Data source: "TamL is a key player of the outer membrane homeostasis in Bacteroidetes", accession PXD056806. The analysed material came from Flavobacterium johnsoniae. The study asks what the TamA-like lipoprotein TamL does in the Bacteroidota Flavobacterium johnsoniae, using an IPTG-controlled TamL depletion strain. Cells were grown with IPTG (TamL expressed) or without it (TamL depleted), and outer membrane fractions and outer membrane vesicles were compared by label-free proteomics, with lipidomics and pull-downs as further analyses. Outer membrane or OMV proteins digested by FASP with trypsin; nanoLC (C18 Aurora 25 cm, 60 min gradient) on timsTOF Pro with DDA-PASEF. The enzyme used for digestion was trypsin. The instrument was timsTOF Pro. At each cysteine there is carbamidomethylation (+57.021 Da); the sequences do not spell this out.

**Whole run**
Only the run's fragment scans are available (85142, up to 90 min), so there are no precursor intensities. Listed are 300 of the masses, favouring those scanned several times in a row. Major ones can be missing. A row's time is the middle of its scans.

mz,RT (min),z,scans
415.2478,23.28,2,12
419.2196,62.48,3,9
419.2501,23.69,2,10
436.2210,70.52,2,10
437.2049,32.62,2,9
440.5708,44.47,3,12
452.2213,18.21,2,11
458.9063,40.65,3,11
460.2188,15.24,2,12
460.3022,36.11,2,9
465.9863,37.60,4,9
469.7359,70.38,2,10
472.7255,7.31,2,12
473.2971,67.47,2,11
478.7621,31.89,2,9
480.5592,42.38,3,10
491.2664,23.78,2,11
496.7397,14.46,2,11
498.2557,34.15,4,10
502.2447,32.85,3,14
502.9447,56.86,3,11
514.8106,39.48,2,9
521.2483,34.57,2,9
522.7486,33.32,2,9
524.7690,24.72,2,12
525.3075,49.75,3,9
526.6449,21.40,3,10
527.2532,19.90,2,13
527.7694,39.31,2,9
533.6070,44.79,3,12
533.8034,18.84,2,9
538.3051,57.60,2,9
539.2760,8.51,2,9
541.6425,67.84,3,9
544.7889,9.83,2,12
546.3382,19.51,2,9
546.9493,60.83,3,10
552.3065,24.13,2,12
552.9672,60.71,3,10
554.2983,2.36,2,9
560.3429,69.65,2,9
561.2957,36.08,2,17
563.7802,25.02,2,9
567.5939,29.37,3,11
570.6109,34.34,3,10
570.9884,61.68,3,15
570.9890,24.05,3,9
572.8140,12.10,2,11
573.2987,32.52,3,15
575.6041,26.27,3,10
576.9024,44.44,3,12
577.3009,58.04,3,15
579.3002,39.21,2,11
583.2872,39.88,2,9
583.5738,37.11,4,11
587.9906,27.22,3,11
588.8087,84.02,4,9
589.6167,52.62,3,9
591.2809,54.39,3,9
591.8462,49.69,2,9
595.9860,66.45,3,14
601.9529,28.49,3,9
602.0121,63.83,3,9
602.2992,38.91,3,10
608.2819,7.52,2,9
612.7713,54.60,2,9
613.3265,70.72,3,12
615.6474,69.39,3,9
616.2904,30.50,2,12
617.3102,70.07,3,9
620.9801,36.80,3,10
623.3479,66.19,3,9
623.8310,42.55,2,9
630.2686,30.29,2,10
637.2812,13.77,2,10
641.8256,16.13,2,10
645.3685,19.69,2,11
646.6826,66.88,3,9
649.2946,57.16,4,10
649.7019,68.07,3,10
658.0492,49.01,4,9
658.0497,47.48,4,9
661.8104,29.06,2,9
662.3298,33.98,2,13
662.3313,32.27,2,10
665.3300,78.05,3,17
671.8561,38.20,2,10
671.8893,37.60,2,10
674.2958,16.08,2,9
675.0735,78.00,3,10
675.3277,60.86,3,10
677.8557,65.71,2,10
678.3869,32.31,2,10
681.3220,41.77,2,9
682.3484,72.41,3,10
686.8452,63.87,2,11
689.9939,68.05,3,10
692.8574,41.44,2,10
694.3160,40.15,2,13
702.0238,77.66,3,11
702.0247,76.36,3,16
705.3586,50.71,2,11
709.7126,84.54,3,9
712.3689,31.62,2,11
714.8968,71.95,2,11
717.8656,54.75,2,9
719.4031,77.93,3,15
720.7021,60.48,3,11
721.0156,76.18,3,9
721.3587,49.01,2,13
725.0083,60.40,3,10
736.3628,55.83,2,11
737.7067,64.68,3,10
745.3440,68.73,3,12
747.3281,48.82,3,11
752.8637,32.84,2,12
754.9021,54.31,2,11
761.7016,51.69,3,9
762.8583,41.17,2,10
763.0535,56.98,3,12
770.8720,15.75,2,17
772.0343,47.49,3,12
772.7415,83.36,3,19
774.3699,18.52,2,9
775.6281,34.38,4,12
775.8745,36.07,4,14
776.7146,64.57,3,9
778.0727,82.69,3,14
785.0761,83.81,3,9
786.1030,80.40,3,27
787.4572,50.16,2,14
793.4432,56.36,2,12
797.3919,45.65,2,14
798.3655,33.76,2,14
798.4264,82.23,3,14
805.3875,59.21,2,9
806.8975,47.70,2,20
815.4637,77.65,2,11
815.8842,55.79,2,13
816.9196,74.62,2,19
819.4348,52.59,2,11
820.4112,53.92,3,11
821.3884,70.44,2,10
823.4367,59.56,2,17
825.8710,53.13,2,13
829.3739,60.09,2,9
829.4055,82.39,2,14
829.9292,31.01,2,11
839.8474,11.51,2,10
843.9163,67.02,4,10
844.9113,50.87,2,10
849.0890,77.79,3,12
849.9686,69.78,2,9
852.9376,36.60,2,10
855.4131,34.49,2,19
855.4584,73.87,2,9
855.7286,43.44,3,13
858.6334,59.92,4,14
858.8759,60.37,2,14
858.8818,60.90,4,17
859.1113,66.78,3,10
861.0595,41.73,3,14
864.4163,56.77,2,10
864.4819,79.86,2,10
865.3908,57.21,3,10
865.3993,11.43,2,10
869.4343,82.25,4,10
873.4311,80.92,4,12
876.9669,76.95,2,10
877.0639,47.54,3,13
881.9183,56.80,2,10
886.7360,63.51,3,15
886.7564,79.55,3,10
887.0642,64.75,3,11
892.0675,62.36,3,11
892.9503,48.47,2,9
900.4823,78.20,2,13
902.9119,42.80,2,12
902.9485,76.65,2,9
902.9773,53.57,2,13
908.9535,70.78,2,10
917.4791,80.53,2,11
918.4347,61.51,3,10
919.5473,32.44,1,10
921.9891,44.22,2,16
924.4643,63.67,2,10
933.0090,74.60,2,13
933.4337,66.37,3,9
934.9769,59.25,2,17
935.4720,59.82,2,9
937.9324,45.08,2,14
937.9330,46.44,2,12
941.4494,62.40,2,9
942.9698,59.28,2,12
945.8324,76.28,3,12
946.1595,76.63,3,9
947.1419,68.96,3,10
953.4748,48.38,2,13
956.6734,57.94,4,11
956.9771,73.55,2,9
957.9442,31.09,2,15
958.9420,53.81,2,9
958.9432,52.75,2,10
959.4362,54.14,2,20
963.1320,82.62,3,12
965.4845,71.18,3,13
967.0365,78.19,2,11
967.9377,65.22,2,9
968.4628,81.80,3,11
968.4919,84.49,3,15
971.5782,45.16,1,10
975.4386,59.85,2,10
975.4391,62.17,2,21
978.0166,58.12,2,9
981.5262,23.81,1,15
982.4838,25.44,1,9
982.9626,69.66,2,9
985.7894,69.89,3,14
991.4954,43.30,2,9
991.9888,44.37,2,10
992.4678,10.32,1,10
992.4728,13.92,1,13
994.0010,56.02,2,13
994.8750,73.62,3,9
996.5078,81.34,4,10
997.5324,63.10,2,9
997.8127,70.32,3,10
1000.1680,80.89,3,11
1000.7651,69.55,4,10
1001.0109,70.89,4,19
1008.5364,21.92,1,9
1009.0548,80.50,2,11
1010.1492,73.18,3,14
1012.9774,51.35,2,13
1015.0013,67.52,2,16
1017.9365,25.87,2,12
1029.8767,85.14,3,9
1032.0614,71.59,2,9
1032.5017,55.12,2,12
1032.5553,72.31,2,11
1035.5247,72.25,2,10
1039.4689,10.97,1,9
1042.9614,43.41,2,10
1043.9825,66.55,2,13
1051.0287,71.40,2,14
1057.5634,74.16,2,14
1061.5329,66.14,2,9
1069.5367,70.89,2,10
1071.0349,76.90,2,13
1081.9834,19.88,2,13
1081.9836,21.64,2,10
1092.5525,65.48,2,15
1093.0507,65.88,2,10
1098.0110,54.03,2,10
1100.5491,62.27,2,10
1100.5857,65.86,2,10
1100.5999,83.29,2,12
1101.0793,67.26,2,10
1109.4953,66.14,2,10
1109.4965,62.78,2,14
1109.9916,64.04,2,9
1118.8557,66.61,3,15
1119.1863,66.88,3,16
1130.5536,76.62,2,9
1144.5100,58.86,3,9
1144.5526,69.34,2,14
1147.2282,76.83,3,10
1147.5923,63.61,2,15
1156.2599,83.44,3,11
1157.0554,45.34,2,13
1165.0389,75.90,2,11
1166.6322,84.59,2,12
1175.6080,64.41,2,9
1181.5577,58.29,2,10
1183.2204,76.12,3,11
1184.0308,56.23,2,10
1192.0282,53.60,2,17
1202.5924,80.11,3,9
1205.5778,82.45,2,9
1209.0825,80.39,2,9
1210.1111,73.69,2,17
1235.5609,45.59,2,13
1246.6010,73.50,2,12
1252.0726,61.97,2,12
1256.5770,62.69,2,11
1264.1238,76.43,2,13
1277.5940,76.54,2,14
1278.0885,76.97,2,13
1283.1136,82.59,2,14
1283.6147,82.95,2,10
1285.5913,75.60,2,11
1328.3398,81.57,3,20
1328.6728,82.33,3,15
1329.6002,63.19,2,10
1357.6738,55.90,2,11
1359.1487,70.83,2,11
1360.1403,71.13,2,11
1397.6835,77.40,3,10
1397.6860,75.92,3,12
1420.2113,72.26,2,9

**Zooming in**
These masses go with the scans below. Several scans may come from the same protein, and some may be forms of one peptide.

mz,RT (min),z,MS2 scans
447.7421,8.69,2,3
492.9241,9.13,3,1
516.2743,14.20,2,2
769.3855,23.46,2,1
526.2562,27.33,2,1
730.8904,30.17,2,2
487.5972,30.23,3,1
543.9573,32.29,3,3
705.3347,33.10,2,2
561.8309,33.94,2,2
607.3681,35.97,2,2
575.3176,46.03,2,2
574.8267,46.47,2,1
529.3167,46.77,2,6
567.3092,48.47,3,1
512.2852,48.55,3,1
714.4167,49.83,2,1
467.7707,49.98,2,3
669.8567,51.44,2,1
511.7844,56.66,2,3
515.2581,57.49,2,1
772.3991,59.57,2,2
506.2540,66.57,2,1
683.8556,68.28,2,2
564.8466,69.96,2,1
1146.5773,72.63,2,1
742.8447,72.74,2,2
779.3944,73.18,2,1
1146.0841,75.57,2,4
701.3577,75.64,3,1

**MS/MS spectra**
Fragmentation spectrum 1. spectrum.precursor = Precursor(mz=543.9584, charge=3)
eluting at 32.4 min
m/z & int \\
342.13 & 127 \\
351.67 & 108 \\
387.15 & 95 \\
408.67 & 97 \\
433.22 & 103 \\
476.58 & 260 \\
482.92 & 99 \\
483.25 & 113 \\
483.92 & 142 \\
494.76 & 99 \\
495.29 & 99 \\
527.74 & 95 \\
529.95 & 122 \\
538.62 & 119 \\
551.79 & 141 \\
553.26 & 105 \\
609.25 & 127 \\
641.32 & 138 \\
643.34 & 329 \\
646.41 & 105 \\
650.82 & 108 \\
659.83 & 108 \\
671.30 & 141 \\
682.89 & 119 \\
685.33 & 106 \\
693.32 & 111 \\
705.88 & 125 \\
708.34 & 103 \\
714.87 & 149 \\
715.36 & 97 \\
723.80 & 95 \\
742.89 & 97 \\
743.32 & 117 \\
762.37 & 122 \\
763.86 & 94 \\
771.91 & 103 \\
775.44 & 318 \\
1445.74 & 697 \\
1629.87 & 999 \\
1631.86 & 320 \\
Peaks accounted for:
y5: 646.41
y6: 775.44
y12: 1445.74
b6: 643.34
y11-NH3^2+: 650.82
y12-NH3^2+: 714.87
b12-NH3^2+: 685.33
precursor: 1629.87
int EFR: 433.22
Sequence: AIKTDNPDEFRVPK
Chance of being right: 0.90
Runners-up: -

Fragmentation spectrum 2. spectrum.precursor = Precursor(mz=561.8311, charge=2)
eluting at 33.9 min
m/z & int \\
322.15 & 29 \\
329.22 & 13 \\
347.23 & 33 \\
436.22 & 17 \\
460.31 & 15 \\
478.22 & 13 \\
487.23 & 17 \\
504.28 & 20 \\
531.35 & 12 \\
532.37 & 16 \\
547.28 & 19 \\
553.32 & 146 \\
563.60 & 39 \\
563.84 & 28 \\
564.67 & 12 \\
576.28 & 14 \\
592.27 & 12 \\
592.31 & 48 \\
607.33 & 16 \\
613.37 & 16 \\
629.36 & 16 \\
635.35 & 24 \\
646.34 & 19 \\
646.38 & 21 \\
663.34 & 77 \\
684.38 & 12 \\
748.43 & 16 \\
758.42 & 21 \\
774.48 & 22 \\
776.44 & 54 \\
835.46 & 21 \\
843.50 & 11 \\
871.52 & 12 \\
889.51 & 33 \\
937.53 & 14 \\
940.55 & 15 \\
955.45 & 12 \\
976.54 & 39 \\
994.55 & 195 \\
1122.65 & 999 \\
Peaks accounted for:
y3: 347.23
y4: 460.31
y5: 531.35
y8: 774.48
y9: 937.53
y10: 994.55
b4: 436.22
b6: 592.31
b7: 663.34
b8: 776.44
b9: 889.51
b10: 976.54
y3-H2O: 329.22
b8-H2O: 758.42
a7: 635.35
a8: 748.43
precursor-NH3^2+: 553.32
precursor: 1122.65
Sequence: KGYSGVAILSK
Chance of being right: 0.99
Runners-up: -

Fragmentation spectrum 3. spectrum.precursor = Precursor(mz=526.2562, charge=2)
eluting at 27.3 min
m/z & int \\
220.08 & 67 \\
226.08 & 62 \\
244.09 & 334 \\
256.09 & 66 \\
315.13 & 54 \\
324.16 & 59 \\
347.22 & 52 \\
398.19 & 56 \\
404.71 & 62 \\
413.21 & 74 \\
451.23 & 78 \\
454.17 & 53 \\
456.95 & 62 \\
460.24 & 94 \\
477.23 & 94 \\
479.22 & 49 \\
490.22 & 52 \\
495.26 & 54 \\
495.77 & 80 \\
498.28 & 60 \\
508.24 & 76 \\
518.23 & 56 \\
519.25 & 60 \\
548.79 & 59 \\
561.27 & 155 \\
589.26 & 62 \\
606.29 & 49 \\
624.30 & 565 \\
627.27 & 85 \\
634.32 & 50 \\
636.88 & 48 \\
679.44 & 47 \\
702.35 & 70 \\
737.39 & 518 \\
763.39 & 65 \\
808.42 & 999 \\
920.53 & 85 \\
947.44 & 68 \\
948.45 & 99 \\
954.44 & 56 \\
Peaks accounted for:
y4: 477.23
y5: 624.30
y6: 737.39
y7: 808.42
y7^2+: 404.71
b2: 244.09
b3: 315.13
y5-H2O: 606.29
b2-H2O: 226.08
Sequence: NEALFNDTK
Chance of being right: 0.99
Runners-up: -

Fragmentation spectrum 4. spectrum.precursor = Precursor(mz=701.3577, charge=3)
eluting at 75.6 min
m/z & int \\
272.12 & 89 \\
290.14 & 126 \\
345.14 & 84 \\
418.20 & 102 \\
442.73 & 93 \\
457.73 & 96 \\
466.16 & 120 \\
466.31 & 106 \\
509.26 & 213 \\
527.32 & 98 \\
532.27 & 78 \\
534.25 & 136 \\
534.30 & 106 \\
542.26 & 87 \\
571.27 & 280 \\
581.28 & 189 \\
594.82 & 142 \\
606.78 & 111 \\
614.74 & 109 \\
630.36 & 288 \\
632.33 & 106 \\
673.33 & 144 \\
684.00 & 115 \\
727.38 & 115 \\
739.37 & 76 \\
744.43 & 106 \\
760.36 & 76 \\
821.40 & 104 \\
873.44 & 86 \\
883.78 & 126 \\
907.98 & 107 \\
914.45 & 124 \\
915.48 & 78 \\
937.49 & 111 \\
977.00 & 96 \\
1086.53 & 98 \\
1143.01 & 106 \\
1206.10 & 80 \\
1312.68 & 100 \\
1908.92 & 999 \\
Peaks accounted for:
y3: 418.20
y5: 630.36
y11^2+: 594.82
y18^2+: 937.49
b9: 914.45
y19-H2O^2+: 977.00
Sequence: MPPVEGFGVTSGAEIVLQDR
Chance of being right: 0.60
Runners-up: anything else 0.40

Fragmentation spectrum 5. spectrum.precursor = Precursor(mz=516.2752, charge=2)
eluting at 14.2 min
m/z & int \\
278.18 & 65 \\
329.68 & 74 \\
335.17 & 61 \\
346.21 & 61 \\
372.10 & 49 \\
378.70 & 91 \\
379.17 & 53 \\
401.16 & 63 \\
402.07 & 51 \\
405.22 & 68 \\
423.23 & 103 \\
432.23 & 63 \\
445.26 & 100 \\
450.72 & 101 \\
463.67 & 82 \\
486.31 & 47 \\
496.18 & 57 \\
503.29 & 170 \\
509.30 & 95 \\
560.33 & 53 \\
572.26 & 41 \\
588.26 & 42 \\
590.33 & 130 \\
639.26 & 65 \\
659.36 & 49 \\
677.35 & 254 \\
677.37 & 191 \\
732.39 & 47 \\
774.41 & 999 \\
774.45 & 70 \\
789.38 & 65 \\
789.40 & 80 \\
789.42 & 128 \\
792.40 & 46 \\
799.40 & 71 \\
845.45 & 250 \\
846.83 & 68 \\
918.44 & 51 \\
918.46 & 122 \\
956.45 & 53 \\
Peaks accounted for:
y4: 503.29
y5: 590.33
y6: 677.35
y7: 774.41
y8: 845.45
y8^2+: 423.23
y6-H2O: 659.36
y7-H2O^2+: 378.70
Sequence: SVAPSSSQIR
Chance of being right: 0.99
Runners-up: -

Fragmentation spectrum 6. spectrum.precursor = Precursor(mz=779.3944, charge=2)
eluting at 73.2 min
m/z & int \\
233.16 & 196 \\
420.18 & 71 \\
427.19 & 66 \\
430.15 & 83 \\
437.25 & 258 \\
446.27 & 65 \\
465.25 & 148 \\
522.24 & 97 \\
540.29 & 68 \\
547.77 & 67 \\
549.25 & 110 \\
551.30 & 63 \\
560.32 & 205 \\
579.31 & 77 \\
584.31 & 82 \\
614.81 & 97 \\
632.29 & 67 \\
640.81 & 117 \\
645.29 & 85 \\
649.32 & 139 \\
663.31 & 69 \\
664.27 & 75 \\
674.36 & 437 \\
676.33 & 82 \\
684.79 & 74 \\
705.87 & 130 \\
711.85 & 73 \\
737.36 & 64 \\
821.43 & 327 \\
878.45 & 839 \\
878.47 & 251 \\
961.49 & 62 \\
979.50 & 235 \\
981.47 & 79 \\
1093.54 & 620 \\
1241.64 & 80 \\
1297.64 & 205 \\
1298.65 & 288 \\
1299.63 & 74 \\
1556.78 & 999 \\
Peaks accounted for:
y4: 446.27
y5: 560.32
y6: 674.36
y7: 821.43
y8: 878.45
y9: 979.50
y10: 1093.54
y12: 1297.64
y12^2+: 649.32
b4: 465.25
b7: 737.36
y9-H2O: 961.49
y12-NH3^2+: 640.81
b6-NH3: 663.31
a2: 233.16
a4: 437.25
y12 isotope: 1298.65
Sequence: FIGFNTGFNNLTGR
Chance of being right: 0.99
Runners-up: -

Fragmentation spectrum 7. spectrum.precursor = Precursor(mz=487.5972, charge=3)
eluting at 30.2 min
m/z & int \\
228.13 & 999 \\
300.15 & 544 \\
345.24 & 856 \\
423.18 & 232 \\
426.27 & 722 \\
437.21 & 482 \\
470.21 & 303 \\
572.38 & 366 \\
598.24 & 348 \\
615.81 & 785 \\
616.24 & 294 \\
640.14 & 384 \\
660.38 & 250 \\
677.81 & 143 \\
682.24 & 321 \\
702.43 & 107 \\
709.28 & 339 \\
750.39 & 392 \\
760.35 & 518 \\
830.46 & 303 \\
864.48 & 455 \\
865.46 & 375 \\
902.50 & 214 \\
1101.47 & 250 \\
Peaks accounted for:
y5: 572.38
y7: 864.48
b6: 760.35
Sequence: NKPEQYENIVVK
Chance of being right: 0.90
Runners-up: -

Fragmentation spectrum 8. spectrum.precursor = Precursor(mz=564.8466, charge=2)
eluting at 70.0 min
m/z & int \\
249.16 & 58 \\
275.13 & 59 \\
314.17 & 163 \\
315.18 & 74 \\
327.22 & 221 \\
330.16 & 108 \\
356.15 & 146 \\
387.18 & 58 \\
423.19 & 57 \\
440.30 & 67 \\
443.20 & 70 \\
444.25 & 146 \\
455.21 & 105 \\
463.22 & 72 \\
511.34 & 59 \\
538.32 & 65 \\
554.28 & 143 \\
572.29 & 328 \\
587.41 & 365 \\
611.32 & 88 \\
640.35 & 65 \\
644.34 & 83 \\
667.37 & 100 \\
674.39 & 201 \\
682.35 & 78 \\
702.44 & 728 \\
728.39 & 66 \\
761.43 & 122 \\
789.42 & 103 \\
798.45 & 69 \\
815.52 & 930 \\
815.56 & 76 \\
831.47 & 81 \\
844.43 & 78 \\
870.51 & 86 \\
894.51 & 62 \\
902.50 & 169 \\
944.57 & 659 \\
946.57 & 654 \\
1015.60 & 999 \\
Peaks accounted for:
y5: 587.41
y6: 702.44
y7: 815.52
y8: 944.57
y9: 1015.60
b3: 314.17
Sequence: IAEIDTIILK
Chance of being right: 0.99
Runners-up: -

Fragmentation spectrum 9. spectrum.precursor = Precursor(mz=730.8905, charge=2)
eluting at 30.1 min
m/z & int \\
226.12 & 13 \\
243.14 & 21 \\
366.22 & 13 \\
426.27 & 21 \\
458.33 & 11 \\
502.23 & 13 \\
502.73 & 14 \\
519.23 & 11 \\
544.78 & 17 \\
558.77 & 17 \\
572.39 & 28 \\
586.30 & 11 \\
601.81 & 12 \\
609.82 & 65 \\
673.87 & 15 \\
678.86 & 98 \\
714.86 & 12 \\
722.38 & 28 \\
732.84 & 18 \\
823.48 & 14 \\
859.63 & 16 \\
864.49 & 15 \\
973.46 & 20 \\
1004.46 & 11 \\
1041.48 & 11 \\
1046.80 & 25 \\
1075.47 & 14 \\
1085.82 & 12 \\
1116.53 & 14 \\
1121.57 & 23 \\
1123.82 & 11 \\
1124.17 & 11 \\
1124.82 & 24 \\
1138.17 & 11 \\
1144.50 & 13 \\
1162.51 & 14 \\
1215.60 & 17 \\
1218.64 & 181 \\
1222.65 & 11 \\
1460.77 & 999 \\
Peaks accounted for:
y4: 458.33
y7: 864.49
y9: 1121.57
y10: 1218.64
y10^2+: 609.82
y11^2+: 673.87
b2: 243.14
b8^2+: 502.23
b9: 1116.53
b9^2+: 558.77
b10: 1215.60
b2-NH3: 226.12
precursor-NH3^2+: 722.38
precursor: 1460.77
int NIVV: 426.27
b8^2+ isotope: 502.73
Sequence: NKPEQYENIVVK
Chance of being right: 0.99
Runners-up: -

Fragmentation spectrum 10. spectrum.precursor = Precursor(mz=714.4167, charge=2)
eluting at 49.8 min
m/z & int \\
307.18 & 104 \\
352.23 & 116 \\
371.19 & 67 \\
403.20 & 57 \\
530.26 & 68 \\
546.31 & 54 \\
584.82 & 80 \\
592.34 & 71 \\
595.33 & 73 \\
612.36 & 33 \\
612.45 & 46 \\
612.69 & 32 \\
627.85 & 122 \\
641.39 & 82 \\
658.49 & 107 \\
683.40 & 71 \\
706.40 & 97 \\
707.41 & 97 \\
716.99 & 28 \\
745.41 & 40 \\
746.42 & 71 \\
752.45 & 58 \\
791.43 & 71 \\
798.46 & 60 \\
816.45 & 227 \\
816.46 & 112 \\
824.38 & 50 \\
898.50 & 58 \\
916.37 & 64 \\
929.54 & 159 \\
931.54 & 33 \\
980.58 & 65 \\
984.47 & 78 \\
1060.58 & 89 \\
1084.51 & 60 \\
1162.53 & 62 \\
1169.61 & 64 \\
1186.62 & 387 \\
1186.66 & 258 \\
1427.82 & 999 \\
Peaks accounted for:
y6: 745.41
y7: 816.46
y8: 929.54
y10: 1186.66
b5: 612.36
b6: 683.40
y7-H2O: 798.46
y10-NH3: 1169.61
y10-H2O^2+: 584.82
b3-H2O: 352.23
b5-NH3: 595.33
precursor: 1427.82
int QEI: 371.19
Sequence: IKQEIASIIEQR
Chance of being right: 0.90
Runners-up: -

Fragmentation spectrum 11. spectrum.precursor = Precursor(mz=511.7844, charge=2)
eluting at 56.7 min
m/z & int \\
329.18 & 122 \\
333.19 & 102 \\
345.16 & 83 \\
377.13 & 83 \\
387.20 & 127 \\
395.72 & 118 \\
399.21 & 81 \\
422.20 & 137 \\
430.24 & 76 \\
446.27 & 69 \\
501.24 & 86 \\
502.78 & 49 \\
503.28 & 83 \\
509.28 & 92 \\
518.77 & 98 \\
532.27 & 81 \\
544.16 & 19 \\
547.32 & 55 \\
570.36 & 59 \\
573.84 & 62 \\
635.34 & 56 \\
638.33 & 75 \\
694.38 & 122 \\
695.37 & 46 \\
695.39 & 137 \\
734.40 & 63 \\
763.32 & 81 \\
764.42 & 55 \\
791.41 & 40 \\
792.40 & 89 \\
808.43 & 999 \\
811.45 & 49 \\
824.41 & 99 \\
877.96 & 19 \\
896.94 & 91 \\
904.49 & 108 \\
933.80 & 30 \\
Peaks accounted for:
y3: 333.19
y4: 446.27
y5: 547.32
y6: 694.38
y7: 808.43
b3: 329.18
y7-NH3: 791.41
y7-H2O^2+: 395.72
y8-NH3: 904.49
precursor-H2O^2+: 502.78
precursor-NH3^2+: 503.28
Sequence: TLNFTLTGR
Chance of being right: 0.99
Runners-up: -

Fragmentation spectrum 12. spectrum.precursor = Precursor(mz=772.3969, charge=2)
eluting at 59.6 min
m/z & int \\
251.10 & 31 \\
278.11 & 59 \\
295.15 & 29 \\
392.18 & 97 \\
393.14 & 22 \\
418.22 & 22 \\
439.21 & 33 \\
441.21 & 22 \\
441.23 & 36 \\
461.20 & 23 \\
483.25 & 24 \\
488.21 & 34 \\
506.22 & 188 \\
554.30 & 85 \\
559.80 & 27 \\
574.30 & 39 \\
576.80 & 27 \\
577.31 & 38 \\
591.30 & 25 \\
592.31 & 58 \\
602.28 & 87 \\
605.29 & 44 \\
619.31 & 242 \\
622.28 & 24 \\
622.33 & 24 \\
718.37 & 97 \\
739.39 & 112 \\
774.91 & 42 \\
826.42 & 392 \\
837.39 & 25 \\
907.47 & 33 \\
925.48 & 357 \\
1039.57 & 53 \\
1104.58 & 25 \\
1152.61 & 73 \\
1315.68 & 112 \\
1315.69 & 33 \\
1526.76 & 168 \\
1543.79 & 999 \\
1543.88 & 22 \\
Peaks accounted for:
y3: 441.23
y4: 554.30
y6: 739.39
y7: 826.42
y8: 925.48
y10: 1152.61
y10^2+: 576.80
y11: 1315.68
b3: 392.18
b4: 506.22
b5: 619.31
b6: 718.37
y2-NH3: 295.15
y8-H2O: 907.47
b4-H2O: 488.21
b5-NH3: 602.28
precursor: 1543.79
int DYN: 393.14
Sequence: IDYNLVSNAIEHR
Chance of being right: 0.99
Runners-up: -

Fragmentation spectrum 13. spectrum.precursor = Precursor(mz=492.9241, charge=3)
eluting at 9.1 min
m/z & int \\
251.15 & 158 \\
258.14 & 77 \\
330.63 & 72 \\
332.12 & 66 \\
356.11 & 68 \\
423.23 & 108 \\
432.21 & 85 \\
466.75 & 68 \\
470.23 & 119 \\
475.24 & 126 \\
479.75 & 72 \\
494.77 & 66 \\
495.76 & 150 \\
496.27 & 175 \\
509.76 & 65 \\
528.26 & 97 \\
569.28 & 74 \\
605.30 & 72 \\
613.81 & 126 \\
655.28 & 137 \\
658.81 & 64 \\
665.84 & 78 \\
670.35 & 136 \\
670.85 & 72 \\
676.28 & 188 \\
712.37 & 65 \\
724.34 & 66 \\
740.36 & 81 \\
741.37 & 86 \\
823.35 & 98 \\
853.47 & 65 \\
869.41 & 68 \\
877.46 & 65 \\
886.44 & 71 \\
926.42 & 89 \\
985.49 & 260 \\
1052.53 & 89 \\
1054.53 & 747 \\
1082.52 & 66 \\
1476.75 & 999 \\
Peaks accounted for:
y7: 886.44
y9: 1054.53
y11^2+: 613.81
y12^2+: 670.35
b2: 251.15
b4: 423.23
b9^2+: 495.76
y4-NH3: 470.23
y7-NH3: 869.41
y11-NH3^2+: 605.30
precursor: 1476.75
b9^2+ isotope: 496.27
Sequence: HLATPAERNPNEK
Chance of being right: 0.90
Runners-up: -

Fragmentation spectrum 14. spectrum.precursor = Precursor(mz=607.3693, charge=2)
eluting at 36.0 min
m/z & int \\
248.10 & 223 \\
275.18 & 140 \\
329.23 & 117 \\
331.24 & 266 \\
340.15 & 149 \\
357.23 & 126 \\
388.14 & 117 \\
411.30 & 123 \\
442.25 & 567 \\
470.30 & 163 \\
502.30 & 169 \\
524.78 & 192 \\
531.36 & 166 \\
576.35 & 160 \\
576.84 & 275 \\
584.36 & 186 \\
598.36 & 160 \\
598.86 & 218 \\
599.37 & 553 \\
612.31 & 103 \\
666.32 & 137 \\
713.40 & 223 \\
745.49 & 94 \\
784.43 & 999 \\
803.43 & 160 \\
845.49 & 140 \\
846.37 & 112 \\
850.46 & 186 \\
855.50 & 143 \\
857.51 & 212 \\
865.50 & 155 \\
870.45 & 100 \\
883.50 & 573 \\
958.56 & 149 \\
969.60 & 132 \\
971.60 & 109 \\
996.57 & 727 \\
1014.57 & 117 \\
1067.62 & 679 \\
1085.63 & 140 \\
Peaks accounted for:
y3: 331.24
y8: 857.51
b3: 357.23
b4: 470.30
b5: 584.36
b6: 713.40
b7: 784.43
b8: 883.50
b8^2+: 442.25
b9: 996.57
b10: 1067.62
b8-H2O: 865.50
a3: 329.23
a8: 855.50
precursor-H2O^2+: 598.36
precursor-NH3^2+: 598.86
Sequence: RTVLNEAVLAK
Chance of being right: 0.99
Runners-up: -

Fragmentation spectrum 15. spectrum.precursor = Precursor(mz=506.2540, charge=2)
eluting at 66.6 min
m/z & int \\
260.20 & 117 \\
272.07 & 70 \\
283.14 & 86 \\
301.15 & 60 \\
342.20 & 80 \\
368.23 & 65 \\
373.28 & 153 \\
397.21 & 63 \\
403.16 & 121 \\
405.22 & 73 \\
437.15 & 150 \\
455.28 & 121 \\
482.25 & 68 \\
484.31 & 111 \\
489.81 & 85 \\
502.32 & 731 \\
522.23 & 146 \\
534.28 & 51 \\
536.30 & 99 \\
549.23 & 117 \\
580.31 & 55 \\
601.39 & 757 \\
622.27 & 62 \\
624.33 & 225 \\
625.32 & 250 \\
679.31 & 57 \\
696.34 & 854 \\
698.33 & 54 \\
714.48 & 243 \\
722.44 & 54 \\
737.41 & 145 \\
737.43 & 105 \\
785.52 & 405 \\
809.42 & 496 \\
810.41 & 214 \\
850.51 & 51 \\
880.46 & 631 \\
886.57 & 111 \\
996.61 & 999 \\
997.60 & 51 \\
Peaks accounted for:
y2: 260.20
y4: 536.30
y5: 696.34
y6: 809.42
y6^2+: 405.22
y7: 880.46
y5-NH3: 679.31
int ICE: 403.16
Sequence: MAICEFLK
Chance of being right: 0.99
Runners-up: -

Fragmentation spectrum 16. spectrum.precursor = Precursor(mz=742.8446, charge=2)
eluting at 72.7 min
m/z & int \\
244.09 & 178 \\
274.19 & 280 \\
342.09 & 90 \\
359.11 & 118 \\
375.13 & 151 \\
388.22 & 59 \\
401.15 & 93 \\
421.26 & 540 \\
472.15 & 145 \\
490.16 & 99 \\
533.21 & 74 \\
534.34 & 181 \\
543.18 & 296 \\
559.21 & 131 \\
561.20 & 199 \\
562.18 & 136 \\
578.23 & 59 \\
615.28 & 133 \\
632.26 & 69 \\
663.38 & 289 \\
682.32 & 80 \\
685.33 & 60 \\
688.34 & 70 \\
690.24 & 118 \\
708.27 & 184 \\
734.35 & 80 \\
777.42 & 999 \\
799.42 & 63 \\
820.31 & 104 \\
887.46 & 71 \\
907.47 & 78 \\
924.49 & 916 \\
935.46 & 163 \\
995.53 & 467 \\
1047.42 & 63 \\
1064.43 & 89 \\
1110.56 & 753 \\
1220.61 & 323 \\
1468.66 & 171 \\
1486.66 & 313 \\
Peaks accounted for:
y2: 274.19
y3: 421.26
y4: 534.34
y5: 663.38
y6: 777.42
y7: 924.49
y8: 995.53
y9: 1110.56
b3: 375.13
b4: 490.16
b5: 561.20
b6: 708.27
b9: 1064.43
y7-NH3: 907.47
y10-H2O: 1220.61
b4-H2O: 472.15
b5-H2O: 543.18
b9-NH3: 1047.42
a5: 533.21
int DQ: 244.09
Sequence: MDQDAFNEIFVR
Chance of being right: 0.98
Runners-up: -

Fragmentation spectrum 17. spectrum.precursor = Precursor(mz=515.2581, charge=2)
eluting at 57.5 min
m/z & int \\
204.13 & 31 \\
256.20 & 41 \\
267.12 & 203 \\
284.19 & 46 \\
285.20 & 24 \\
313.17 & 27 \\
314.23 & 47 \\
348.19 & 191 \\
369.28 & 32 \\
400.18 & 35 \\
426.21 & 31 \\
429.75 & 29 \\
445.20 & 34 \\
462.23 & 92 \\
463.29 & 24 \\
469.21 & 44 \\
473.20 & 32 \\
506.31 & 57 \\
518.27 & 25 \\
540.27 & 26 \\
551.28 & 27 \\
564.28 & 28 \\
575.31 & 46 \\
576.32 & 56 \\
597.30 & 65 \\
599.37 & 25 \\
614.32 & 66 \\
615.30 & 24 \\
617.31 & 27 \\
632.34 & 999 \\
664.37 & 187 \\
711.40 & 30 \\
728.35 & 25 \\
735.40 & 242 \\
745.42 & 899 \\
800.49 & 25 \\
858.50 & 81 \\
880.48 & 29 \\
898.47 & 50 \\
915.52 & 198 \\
Peaks accounted for:
y5: 551.28
y6: 664.37
y7: 735.40
y8: 898.47
y4-H2O: 462.23
a2: 267.12
Sequence: MYALAFDAK
Chance of being right: 0.99
Runners-up: -
Probably co-isolated: IGILGLNGSGK, 2+, precursor 514.81. Ions: y4 348.19, y6 575.31, y7 632.34, y8 745.42, y9 858.50, y10 915.52

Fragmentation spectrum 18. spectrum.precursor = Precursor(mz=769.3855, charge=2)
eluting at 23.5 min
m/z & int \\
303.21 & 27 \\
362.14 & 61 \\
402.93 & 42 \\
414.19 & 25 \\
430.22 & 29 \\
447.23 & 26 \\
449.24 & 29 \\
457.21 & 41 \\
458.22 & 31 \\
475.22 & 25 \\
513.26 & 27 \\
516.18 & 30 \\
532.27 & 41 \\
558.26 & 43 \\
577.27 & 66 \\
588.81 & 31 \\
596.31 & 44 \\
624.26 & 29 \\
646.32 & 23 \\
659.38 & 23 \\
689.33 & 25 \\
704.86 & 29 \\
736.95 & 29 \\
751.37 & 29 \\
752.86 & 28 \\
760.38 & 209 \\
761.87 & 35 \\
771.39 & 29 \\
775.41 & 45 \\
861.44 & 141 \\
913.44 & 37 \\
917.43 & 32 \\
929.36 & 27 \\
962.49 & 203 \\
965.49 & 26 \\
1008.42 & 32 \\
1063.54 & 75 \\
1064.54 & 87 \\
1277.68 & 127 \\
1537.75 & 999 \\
Peaks accounted for:
y2: 303.21
y5: 659.38
y7: 861.44
y8: 962.49
y9: 1063.54
y9^2+: 532.27
y10^2+: 588.81
y11: 1277.68
y12^2+: 704.86
b3: 362.14
b4: 475.22
b9: 1008.42
b4-H2O: 457.21
b5-H2O: 558.26
precursor-H2O^2+: 760.38
precursor: 1537.75
y9 isotope: 1064.54
Sequence: EMTLTTSDEQVRK
Chance of being right: 0.99
Runners-up: -

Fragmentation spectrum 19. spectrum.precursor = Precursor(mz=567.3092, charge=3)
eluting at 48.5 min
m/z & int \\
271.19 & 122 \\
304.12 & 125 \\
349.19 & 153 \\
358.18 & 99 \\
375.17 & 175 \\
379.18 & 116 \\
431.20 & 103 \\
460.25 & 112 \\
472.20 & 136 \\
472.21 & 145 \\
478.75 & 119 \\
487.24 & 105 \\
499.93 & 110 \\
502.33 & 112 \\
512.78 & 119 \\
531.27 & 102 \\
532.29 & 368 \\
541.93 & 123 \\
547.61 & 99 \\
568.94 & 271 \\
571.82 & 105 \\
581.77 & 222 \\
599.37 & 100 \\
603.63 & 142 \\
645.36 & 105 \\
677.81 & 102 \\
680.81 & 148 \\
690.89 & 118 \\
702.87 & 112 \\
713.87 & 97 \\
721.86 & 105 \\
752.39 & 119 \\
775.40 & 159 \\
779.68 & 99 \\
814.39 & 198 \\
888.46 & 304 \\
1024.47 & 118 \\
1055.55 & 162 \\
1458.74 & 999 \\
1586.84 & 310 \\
Peaks accounted for:
y4: 532.29
y5: 645.36
y7: 888.46
y12: 1458.74
y13: 1586.84
b5: 599.37
b9: 1055.55
int PPY: 358.18
int PYN: 375.17
Sequence: IKPPYNVNELTQQR
Chance of being right: 0.90
Runners-up: -

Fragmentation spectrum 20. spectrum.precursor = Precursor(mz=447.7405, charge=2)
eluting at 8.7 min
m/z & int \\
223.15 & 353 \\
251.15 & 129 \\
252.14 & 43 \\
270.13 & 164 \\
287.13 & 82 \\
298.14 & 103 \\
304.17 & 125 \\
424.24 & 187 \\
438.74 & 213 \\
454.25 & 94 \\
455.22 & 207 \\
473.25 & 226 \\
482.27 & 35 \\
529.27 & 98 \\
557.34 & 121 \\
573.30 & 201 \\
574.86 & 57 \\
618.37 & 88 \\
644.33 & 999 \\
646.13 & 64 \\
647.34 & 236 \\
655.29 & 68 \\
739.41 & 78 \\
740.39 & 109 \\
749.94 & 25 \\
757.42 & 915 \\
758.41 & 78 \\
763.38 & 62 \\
Peaks accounted for:
y5: 573.30
y6: 644.33
y7: 757.42
b2: 251.15
y2-NH3: 287.13
y4-H2O: 454.25
y4-NH3: 455.22
y7-H2O: 739.41
y7-NH3: 740.39
b3-H2O: 304.17
a2: 223.15
precursor-H2O^2+: 438.74
int PAE: 298.14
Sequence: HLATPAER
Chance of being right: 0.90
Runners-up: -

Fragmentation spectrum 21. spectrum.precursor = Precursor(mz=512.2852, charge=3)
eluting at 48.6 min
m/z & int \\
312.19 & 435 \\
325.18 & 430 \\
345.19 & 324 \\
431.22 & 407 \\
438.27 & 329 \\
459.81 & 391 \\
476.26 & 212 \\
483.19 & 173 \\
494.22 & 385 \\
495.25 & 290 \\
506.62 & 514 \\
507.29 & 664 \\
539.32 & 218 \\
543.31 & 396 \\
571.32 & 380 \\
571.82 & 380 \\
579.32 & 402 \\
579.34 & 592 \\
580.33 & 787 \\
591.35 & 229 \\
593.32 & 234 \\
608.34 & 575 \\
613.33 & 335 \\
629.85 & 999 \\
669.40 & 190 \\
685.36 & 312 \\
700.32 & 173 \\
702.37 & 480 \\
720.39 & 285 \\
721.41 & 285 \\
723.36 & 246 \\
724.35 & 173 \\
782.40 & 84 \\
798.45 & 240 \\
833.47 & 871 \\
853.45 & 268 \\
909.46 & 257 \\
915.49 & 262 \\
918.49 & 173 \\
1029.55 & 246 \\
Peaks accounted for:
y5: 591.35
y6: 720.39
y7: 833.47
y10^2+: 579.34
y11^2+: 629.85
b6: 702.37
b6-NH3: 685.36
b7-NH3: 798.45
precursor-NH3^3+: 506.62
Sequence: YLTPLNIETNKTK
Chance of being right: 0.90
Runners-up: -

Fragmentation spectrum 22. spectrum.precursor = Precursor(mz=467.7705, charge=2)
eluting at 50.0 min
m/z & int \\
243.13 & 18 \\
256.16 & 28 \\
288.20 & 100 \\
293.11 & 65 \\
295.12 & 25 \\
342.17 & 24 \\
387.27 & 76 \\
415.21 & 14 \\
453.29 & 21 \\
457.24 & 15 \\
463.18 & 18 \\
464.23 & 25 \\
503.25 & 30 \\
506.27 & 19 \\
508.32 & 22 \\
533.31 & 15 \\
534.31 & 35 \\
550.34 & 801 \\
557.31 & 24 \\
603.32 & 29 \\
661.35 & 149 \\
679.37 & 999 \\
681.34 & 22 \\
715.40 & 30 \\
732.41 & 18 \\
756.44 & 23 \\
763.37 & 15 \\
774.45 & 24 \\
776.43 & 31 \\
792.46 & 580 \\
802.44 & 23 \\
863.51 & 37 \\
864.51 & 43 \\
Peaks accounted for:
y2: 288.20
y3: 387.27
y4: 550.34
y5: 679.37
y6: 792.46
y7: 863.51
b3: 256.16
y4-NH3: 533.31
y5-H2O: 661.35
y6-H2O: 774.45
int LE: 243.13
Sequence: AALEYVIR
Chance of being right: 0.99
Runners-up: -

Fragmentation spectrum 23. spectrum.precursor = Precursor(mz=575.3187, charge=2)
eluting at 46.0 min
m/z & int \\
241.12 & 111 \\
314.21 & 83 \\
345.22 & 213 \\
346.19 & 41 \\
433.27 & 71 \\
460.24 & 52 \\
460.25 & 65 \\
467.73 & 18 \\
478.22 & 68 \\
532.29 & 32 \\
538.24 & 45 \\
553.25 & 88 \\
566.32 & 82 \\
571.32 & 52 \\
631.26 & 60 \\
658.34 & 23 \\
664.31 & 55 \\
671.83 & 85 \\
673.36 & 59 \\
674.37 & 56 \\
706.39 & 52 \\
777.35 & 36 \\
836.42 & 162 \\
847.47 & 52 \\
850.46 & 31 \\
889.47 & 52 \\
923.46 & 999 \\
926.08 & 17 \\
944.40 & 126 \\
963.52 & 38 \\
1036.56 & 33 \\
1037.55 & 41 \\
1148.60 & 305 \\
Peaks accounted for:
y3: 345.22
y4: 460.25
y6: 673.36
y7: 836.42
y8: 923.46
b3: 314.21
precursor-H2O^2+: 566.32
Sequence: IISYNVN(+0.98)GIR
Chance of being right: 0.99
Runners-up: -

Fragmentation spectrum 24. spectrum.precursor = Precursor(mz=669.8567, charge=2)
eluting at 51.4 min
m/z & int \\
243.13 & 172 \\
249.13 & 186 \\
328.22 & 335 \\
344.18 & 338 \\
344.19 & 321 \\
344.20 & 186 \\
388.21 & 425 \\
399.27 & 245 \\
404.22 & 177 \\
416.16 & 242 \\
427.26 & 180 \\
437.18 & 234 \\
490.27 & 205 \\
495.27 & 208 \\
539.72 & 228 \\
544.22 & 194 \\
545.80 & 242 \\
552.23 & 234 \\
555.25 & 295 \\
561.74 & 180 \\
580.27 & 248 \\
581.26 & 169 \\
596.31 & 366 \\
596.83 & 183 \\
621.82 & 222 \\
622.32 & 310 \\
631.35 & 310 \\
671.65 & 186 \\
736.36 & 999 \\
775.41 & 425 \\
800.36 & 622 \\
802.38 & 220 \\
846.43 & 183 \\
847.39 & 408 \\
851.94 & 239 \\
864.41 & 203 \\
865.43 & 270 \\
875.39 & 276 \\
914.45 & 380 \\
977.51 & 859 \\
Peaks accounted for:
y5: 622.32
y6: 736.36
y7: 864.41
y8: 977.51
y9^2+: 545.80
b2: 249.13
y7-H2O: 846.43
y7-NH3: 847.39
b3-H2O: 344.20
int TLI: 328.22
Sequence: FTLIQNSPQYK
Chance of being right: 0.99
Runners-up: -

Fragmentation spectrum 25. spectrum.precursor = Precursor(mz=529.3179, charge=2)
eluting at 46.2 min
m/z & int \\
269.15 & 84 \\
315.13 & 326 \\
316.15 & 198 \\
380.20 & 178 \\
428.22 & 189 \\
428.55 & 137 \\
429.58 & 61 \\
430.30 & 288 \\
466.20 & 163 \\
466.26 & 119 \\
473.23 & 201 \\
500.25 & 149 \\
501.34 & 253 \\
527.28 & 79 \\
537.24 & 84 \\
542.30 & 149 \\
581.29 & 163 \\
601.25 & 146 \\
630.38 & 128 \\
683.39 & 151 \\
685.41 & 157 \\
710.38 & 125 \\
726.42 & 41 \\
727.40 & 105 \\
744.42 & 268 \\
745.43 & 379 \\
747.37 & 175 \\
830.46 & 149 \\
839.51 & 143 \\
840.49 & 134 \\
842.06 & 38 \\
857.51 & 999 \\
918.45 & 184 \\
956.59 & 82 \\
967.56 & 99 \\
Relative to scan 14, the neutral mass is about 156.10 Da lighter. Shared peaks include scan 14's y8. Shifted by that mass: scan 14's b8 to 727.40 (b7 here), b9 to 840.49 (b8 here).
Peaks accounted for:
y4: 430.30
y5: 501.34
y6: 630.38
y7: 744.42
y8: 857.51
y9: 956.59
b7: 727.40
b8: 840.49
y7-H2O: 726.42
y8-H2O: 839.51
b7-NH3: 710.38
int LNEA: 428.22
Sequence: TVLNEAVLAK
Chance of being right: 0.99
Runners-up: -

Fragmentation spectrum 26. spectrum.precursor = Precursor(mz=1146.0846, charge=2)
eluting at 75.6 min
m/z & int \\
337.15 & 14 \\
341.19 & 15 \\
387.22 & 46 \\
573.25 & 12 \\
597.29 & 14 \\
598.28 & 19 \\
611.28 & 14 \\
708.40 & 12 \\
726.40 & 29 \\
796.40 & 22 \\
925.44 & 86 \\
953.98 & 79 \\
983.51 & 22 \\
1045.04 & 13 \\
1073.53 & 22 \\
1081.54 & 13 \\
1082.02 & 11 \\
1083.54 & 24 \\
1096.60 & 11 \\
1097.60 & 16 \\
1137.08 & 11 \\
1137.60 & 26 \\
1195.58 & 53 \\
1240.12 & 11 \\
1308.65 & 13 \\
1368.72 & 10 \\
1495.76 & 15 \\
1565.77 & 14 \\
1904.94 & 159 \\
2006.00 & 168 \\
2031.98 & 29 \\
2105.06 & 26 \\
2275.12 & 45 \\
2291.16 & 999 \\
Peaks accounted for:
y6: 796.40
y7: 925.44
y9: 1081.54
y10: 1195.58
y11: 1308.65
y13: 1565.77
y16: 1904.94
y17: 2006.00
y18: 2105.06
b7: 726.40
b9: 983.51
b10: 1096.60
b14: 1495.76
b18: 2031.98
b7-H2O: 708.40
precursor-H2O^2+: 1137.08
precursor: 2291.16
int PLEEQ: 597.29
Sequence: SVVTPLEEQINGVENMQYIK
Chance of being right: 0.99
Runners-up: -

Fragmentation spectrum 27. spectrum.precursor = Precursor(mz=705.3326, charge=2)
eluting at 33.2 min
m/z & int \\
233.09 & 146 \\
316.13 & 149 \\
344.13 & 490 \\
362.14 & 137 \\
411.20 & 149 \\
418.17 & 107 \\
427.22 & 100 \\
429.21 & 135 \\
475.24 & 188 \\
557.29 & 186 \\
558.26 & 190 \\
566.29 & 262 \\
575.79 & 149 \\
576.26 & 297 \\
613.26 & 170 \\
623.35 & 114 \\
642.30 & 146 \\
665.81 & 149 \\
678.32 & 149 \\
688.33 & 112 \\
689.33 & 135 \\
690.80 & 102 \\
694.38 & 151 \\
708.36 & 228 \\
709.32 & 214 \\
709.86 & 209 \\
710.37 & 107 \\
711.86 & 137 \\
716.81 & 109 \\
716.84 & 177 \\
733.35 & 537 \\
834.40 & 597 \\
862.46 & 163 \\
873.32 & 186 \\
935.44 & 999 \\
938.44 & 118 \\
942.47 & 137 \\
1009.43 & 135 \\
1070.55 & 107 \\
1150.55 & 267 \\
Compared with scan 18, this peptide measures about 128.11 Da lighter. Recurring here: scan 18's b3. Shifted by that mass: scan 18's y7 to 733.35 (y6 here), y8 to 834.40 (y7 here), y9 to 935.44 (y8 here).
Peaks accounted for:
y6: 733.35
y7: 834.40
y8: 935.44
b3: 362.14
b5: 576.26
y10-H2O^2+: 566.29
b3-H2O: 344.13
b5-H2O: 558.26
a2: 233.09
Sequence: EMTLTTSDEQVR
Chance of being right: 0.90
Runners-up: -

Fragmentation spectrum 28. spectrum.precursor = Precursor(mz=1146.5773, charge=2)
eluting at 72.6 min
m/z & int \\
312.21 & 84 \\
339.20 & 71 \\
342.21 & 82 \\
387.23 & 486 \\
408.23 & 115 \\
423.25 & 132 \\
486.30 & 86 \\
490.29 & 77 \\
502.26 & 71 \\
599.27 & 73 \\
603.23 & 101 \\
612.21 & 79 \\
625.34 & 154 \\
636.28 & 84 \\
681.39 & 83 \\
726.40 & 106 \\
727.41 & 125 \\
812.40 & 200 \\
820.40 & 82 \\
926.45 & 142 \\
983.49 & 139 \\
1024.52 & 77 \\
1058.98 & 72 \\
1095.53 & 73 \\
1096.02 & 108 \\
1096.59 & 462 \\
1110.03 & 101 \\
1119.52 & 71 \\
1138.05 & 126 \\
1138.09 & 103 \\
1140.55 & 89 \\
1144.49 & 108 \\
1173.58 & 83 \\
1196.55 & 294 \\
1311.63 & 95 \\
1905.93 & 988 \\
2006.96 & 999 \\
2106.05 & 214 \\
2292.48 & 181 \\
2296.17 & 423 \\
Against scan 26, this peptide measures about 0.99 Da heavier. The peaks in common include that scan's b7, b9 and b10. Shifted by that mass: scan 26's y10 to 1196.55, y16 to 1905.93, y17 to 2006.96, y18 to 2106.05.
Peaks accounted for:
y3: 423.25
y8: 1024.52
y10: 1196.55
y16: 1905.93
y17: 2006.96
y18: 2106.05
b4: 387.23
b7: 726.40
b9: 983.49
b10: 1096.59
precursor-NH3^2+: 1138.05
Sequence: SVVTPLEEQIN(+0.98)GVENMQYIK
Chance of being right: 0.70
Runners-up: SVVTPLEEQINGVEN(+0.98)MQYIK 0.05; anything else 0.25
The fragments leave the site open.

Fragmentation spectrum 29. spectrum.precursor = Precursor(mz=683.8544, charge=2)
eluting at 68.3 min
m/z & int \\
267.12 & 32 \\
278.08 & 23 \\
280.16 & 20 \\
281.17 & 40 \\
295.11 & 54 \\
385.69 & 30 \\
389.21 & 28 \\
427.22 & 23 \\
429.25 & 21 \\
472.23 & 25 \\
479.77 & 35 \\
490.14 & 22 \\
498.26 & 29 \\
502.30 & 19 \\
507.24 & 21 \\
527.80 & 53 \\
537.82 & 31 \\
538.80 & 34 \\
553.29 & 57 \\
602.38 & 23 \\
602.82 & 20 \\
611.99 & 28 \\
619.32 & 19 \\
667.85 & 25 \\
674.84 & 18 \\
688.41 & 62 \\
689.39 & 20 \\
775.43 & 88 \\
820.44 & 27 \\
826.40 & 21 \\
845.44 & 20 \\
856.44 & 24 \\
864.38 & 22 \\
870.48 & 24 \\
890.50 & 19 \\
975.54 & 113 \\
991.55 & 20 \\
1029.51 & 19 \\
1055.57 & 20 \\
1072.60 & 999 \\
Peaks accounted for:
y3: 389.21
y4: 502.30
y6: 688.41
y7: 775.43
y9: 975.54
y10: 1072.60
b2: 295.11
y9-NH3^2+: 479.77
y10-NH3: 1055.57
y10-H2O^2+: 527.80
a2: 267.12
Sequence: YMPSLSSVLQNK
Chance of being right: 0.99
Runners-up: -

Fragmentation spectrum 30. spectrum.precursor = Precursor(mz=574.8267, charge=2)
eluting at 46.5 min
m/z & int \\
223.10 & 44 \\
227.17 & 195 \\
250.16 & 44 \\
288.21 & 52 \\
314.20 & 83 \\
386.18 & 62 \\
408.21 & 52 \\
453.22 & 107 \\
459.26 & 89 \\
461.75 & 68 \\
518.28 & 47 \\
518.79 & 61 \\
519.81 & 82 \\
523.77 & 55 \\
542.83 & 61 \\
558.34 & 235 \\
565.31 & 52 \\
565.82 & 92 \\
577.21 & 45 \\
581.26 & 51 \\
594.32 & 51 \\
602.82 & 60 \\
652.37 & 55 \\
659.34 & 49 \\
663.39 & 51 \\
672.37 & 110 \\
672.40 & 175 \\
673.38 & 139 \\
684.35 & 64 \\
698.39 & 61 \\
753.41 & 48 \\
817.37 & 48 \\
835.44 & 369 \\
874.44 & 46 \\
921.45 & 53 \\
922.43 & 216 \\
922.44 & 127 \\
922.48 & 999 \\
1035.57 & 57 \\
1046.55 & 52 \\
Compared with scan 23, the neutral mass is about 0.98 Da lighter. Recurring here: that scan's b3. Shifted by that mass: scan 23's y4 to 459.26, y6 to 672.37, y7 to 835.44, y8 to 922.48.
Peaks accounted for:
y2: 288.21
y4: 459.26
y5: 558.34
y6: 672.37
y7: 835.44
y8: 922.48
y8^2+: 461.75
y9: 1035.57
y9^2+: 518.28
b2: 227.17
b3: 314.20
y8-NH3^2+: 453.22
precursor-H2O^2+: 565.82
Sequence: IISYNVNGIR
Chance of being right: 0.99
Runners-up: -

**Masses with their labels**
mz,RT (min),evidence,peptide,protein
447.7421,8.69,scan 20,HLATPAER,NusB antitermination factor (A0A1M5PV24)
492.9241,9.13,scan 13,HLATPAERNPNEK,NusB antitermination factor (A0A1M5PV24)
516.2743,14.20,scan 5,SVAPSSSQIR,"Proprotein convertase, P (A5FLU4)"
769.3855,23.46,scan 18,EMTLTTSDEQVRK,Cytochrome c oxidase subunit 3 (A0A1M5G4Y6)
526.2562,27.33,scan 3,NEALFNDTK,starch synthase (A0A1M5R6K8)
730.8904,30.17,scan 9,NKPEQYENIVVK,Hydrophobe/amphiphile efflux-1 (HAE1) family protein (A0A1M5MZ37)
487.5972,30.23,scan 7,NKPEQYENIVVK,Hydrophobe/amphiphile efflux-1 (HAE1) family protein (A0A1M5MZ37)
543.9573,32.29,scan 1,AIKTDNPDEFRVPK,NusB antitermination factor (A0A1M5PV24)
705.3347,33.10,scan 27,EMTLTTSDEQVR,Cytochrome c oxidase subunit 3 (A0A1M5G4Y6)
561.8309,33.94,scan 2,KGYSGVAILSK,Exodeoxyribonuclease III Xth (A5FLQ0)
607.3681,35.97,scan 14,RTVLNEAVLAK,NusB antitermination factor (A0A1M5PV24)
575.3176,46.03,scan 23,IISYNVN(+0.98)GIR,Exodeoxyribonuclease III Xth (A5FLQ0)
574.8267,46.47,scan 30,IISYNVNGIR,Exodeoxyribonuclease III Xth (A5FLQ0)
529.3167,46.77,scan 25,TVLNEAVLAK,NusB antitermination factor (A0A1M5PV24)
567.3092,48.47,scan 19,IKPPYNVNELTQQR,hisC
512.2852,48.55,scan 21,YLTPLNIETNKTK,rpsR
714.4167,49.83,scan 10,IKQEIASIIEQR,hisC
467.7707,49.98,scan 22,AALEYVIR,Hydrophobe/amphiphile efflux-1 (HAE1) family protein (A0A1M5MZ37)
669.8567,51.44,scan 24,FTLIQNSPQYK,Zn-dependent hydrolase of the beta-lactamase fold-like protein (A5FAR2)
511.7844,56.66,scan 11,TLNFTLTGR,"Proprotein convertase, P (A5FLU4)"
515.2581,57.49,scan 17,MYALAFDAK,Cysteine desulfuration protein SufE (A0A1M5H9Z7)
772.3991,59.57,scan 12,IDYNLVSNAIEHR,Exodeoxyribonuclease III Xth (A5FLQ0)
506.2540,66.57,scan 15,MAICEFLK,NusB antitermination factor (A0A1M5PV24)
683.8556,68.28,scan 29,YMPSLSSVLQNK,"Proprotein convertase, P (A5FLU4)"
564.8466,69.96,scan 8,IAEIDTIILK,NusB antitermination factor (A0A1M5PV24)
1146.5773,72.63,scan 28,SVVTPLEEQIN(+0.98)GVENMQYIK (uncertain),"Hydrophobe/amphiphile efflux-1 (HAE1) family protein (A0A1M5MZ37), if the peptide is right"
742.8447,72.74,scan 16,MDQDAFNEIFVR,Hydrophobe/amphiphile efflux-1 (HAE1) family protein (A0A1M5MZ37)
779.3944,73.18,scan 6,FIGFNTGFNNLTGR,Hydrophobe/amphiphile efflux-1 (HAE1) family protein (A0A1M5MZ37)
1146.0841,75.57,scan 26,SVVTPLEEQINGVENMQYIK,Hydrophobe/amphiphile efflux-1 (HAE1) family protein (A0A1M5MZ37)
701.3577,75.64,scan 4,MPPVEGFGVTSGAEIVLQDR (uncertain),"Hydrophobe/amphiphile efflux-1 (HAE1) family protein (A0A1M5MZ37), if the peptide is right"

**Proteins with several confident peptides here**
- Scans 1, 8, 13, 14, 15, 20 and 25: 7 peptides of NusB antitermination factor (SAMN05444388_10659, A0A1M5PV24). These scans cover residues 69-81, 189-202, 219-229 and 243-260 of its 314 residues.
- Scans 2, 12, 23 and 30: 3 peptides of Exodeoxyribonuclease III Xth (Fjoh_0832, A5FLQ0). These scans cover residues 3-12, 64-74 and 218-230 of its 253 residues.
- Scans 5, 11 and 29: 3 peptides of Proprotein convertase, P (Fjoh_0798, A5FLU4). These scans cover residues 483-504 and 518-526 of its 886 residues.
- Scans 6, 7, 9, 16, 22 and 26: 5 peptides of Hydrophobe/amphiphile efflux-1 (HAE1) family protein (SAMN05444388_104359, A0A1M5MZ37). These scans cover residues 60-79, 227-234, 240-251, 518-531 and 784-795 of its 1050 residues. Scans 4 and 28 may belong here too.
- Scans 10 and 19: 2 peptides of Histidinol-phosphate aminotransferase (hisC, A5FFY0). These scans cover residues 235-248 and 259-270 of its 349 residues.
- Scans 18 and 27: 2 peptides of Cytochrome c oxidase subunit 3 (SAMN05444388_101255, A0A1M5G4Y6). These scans cover residues 2-14 of its 195 residues.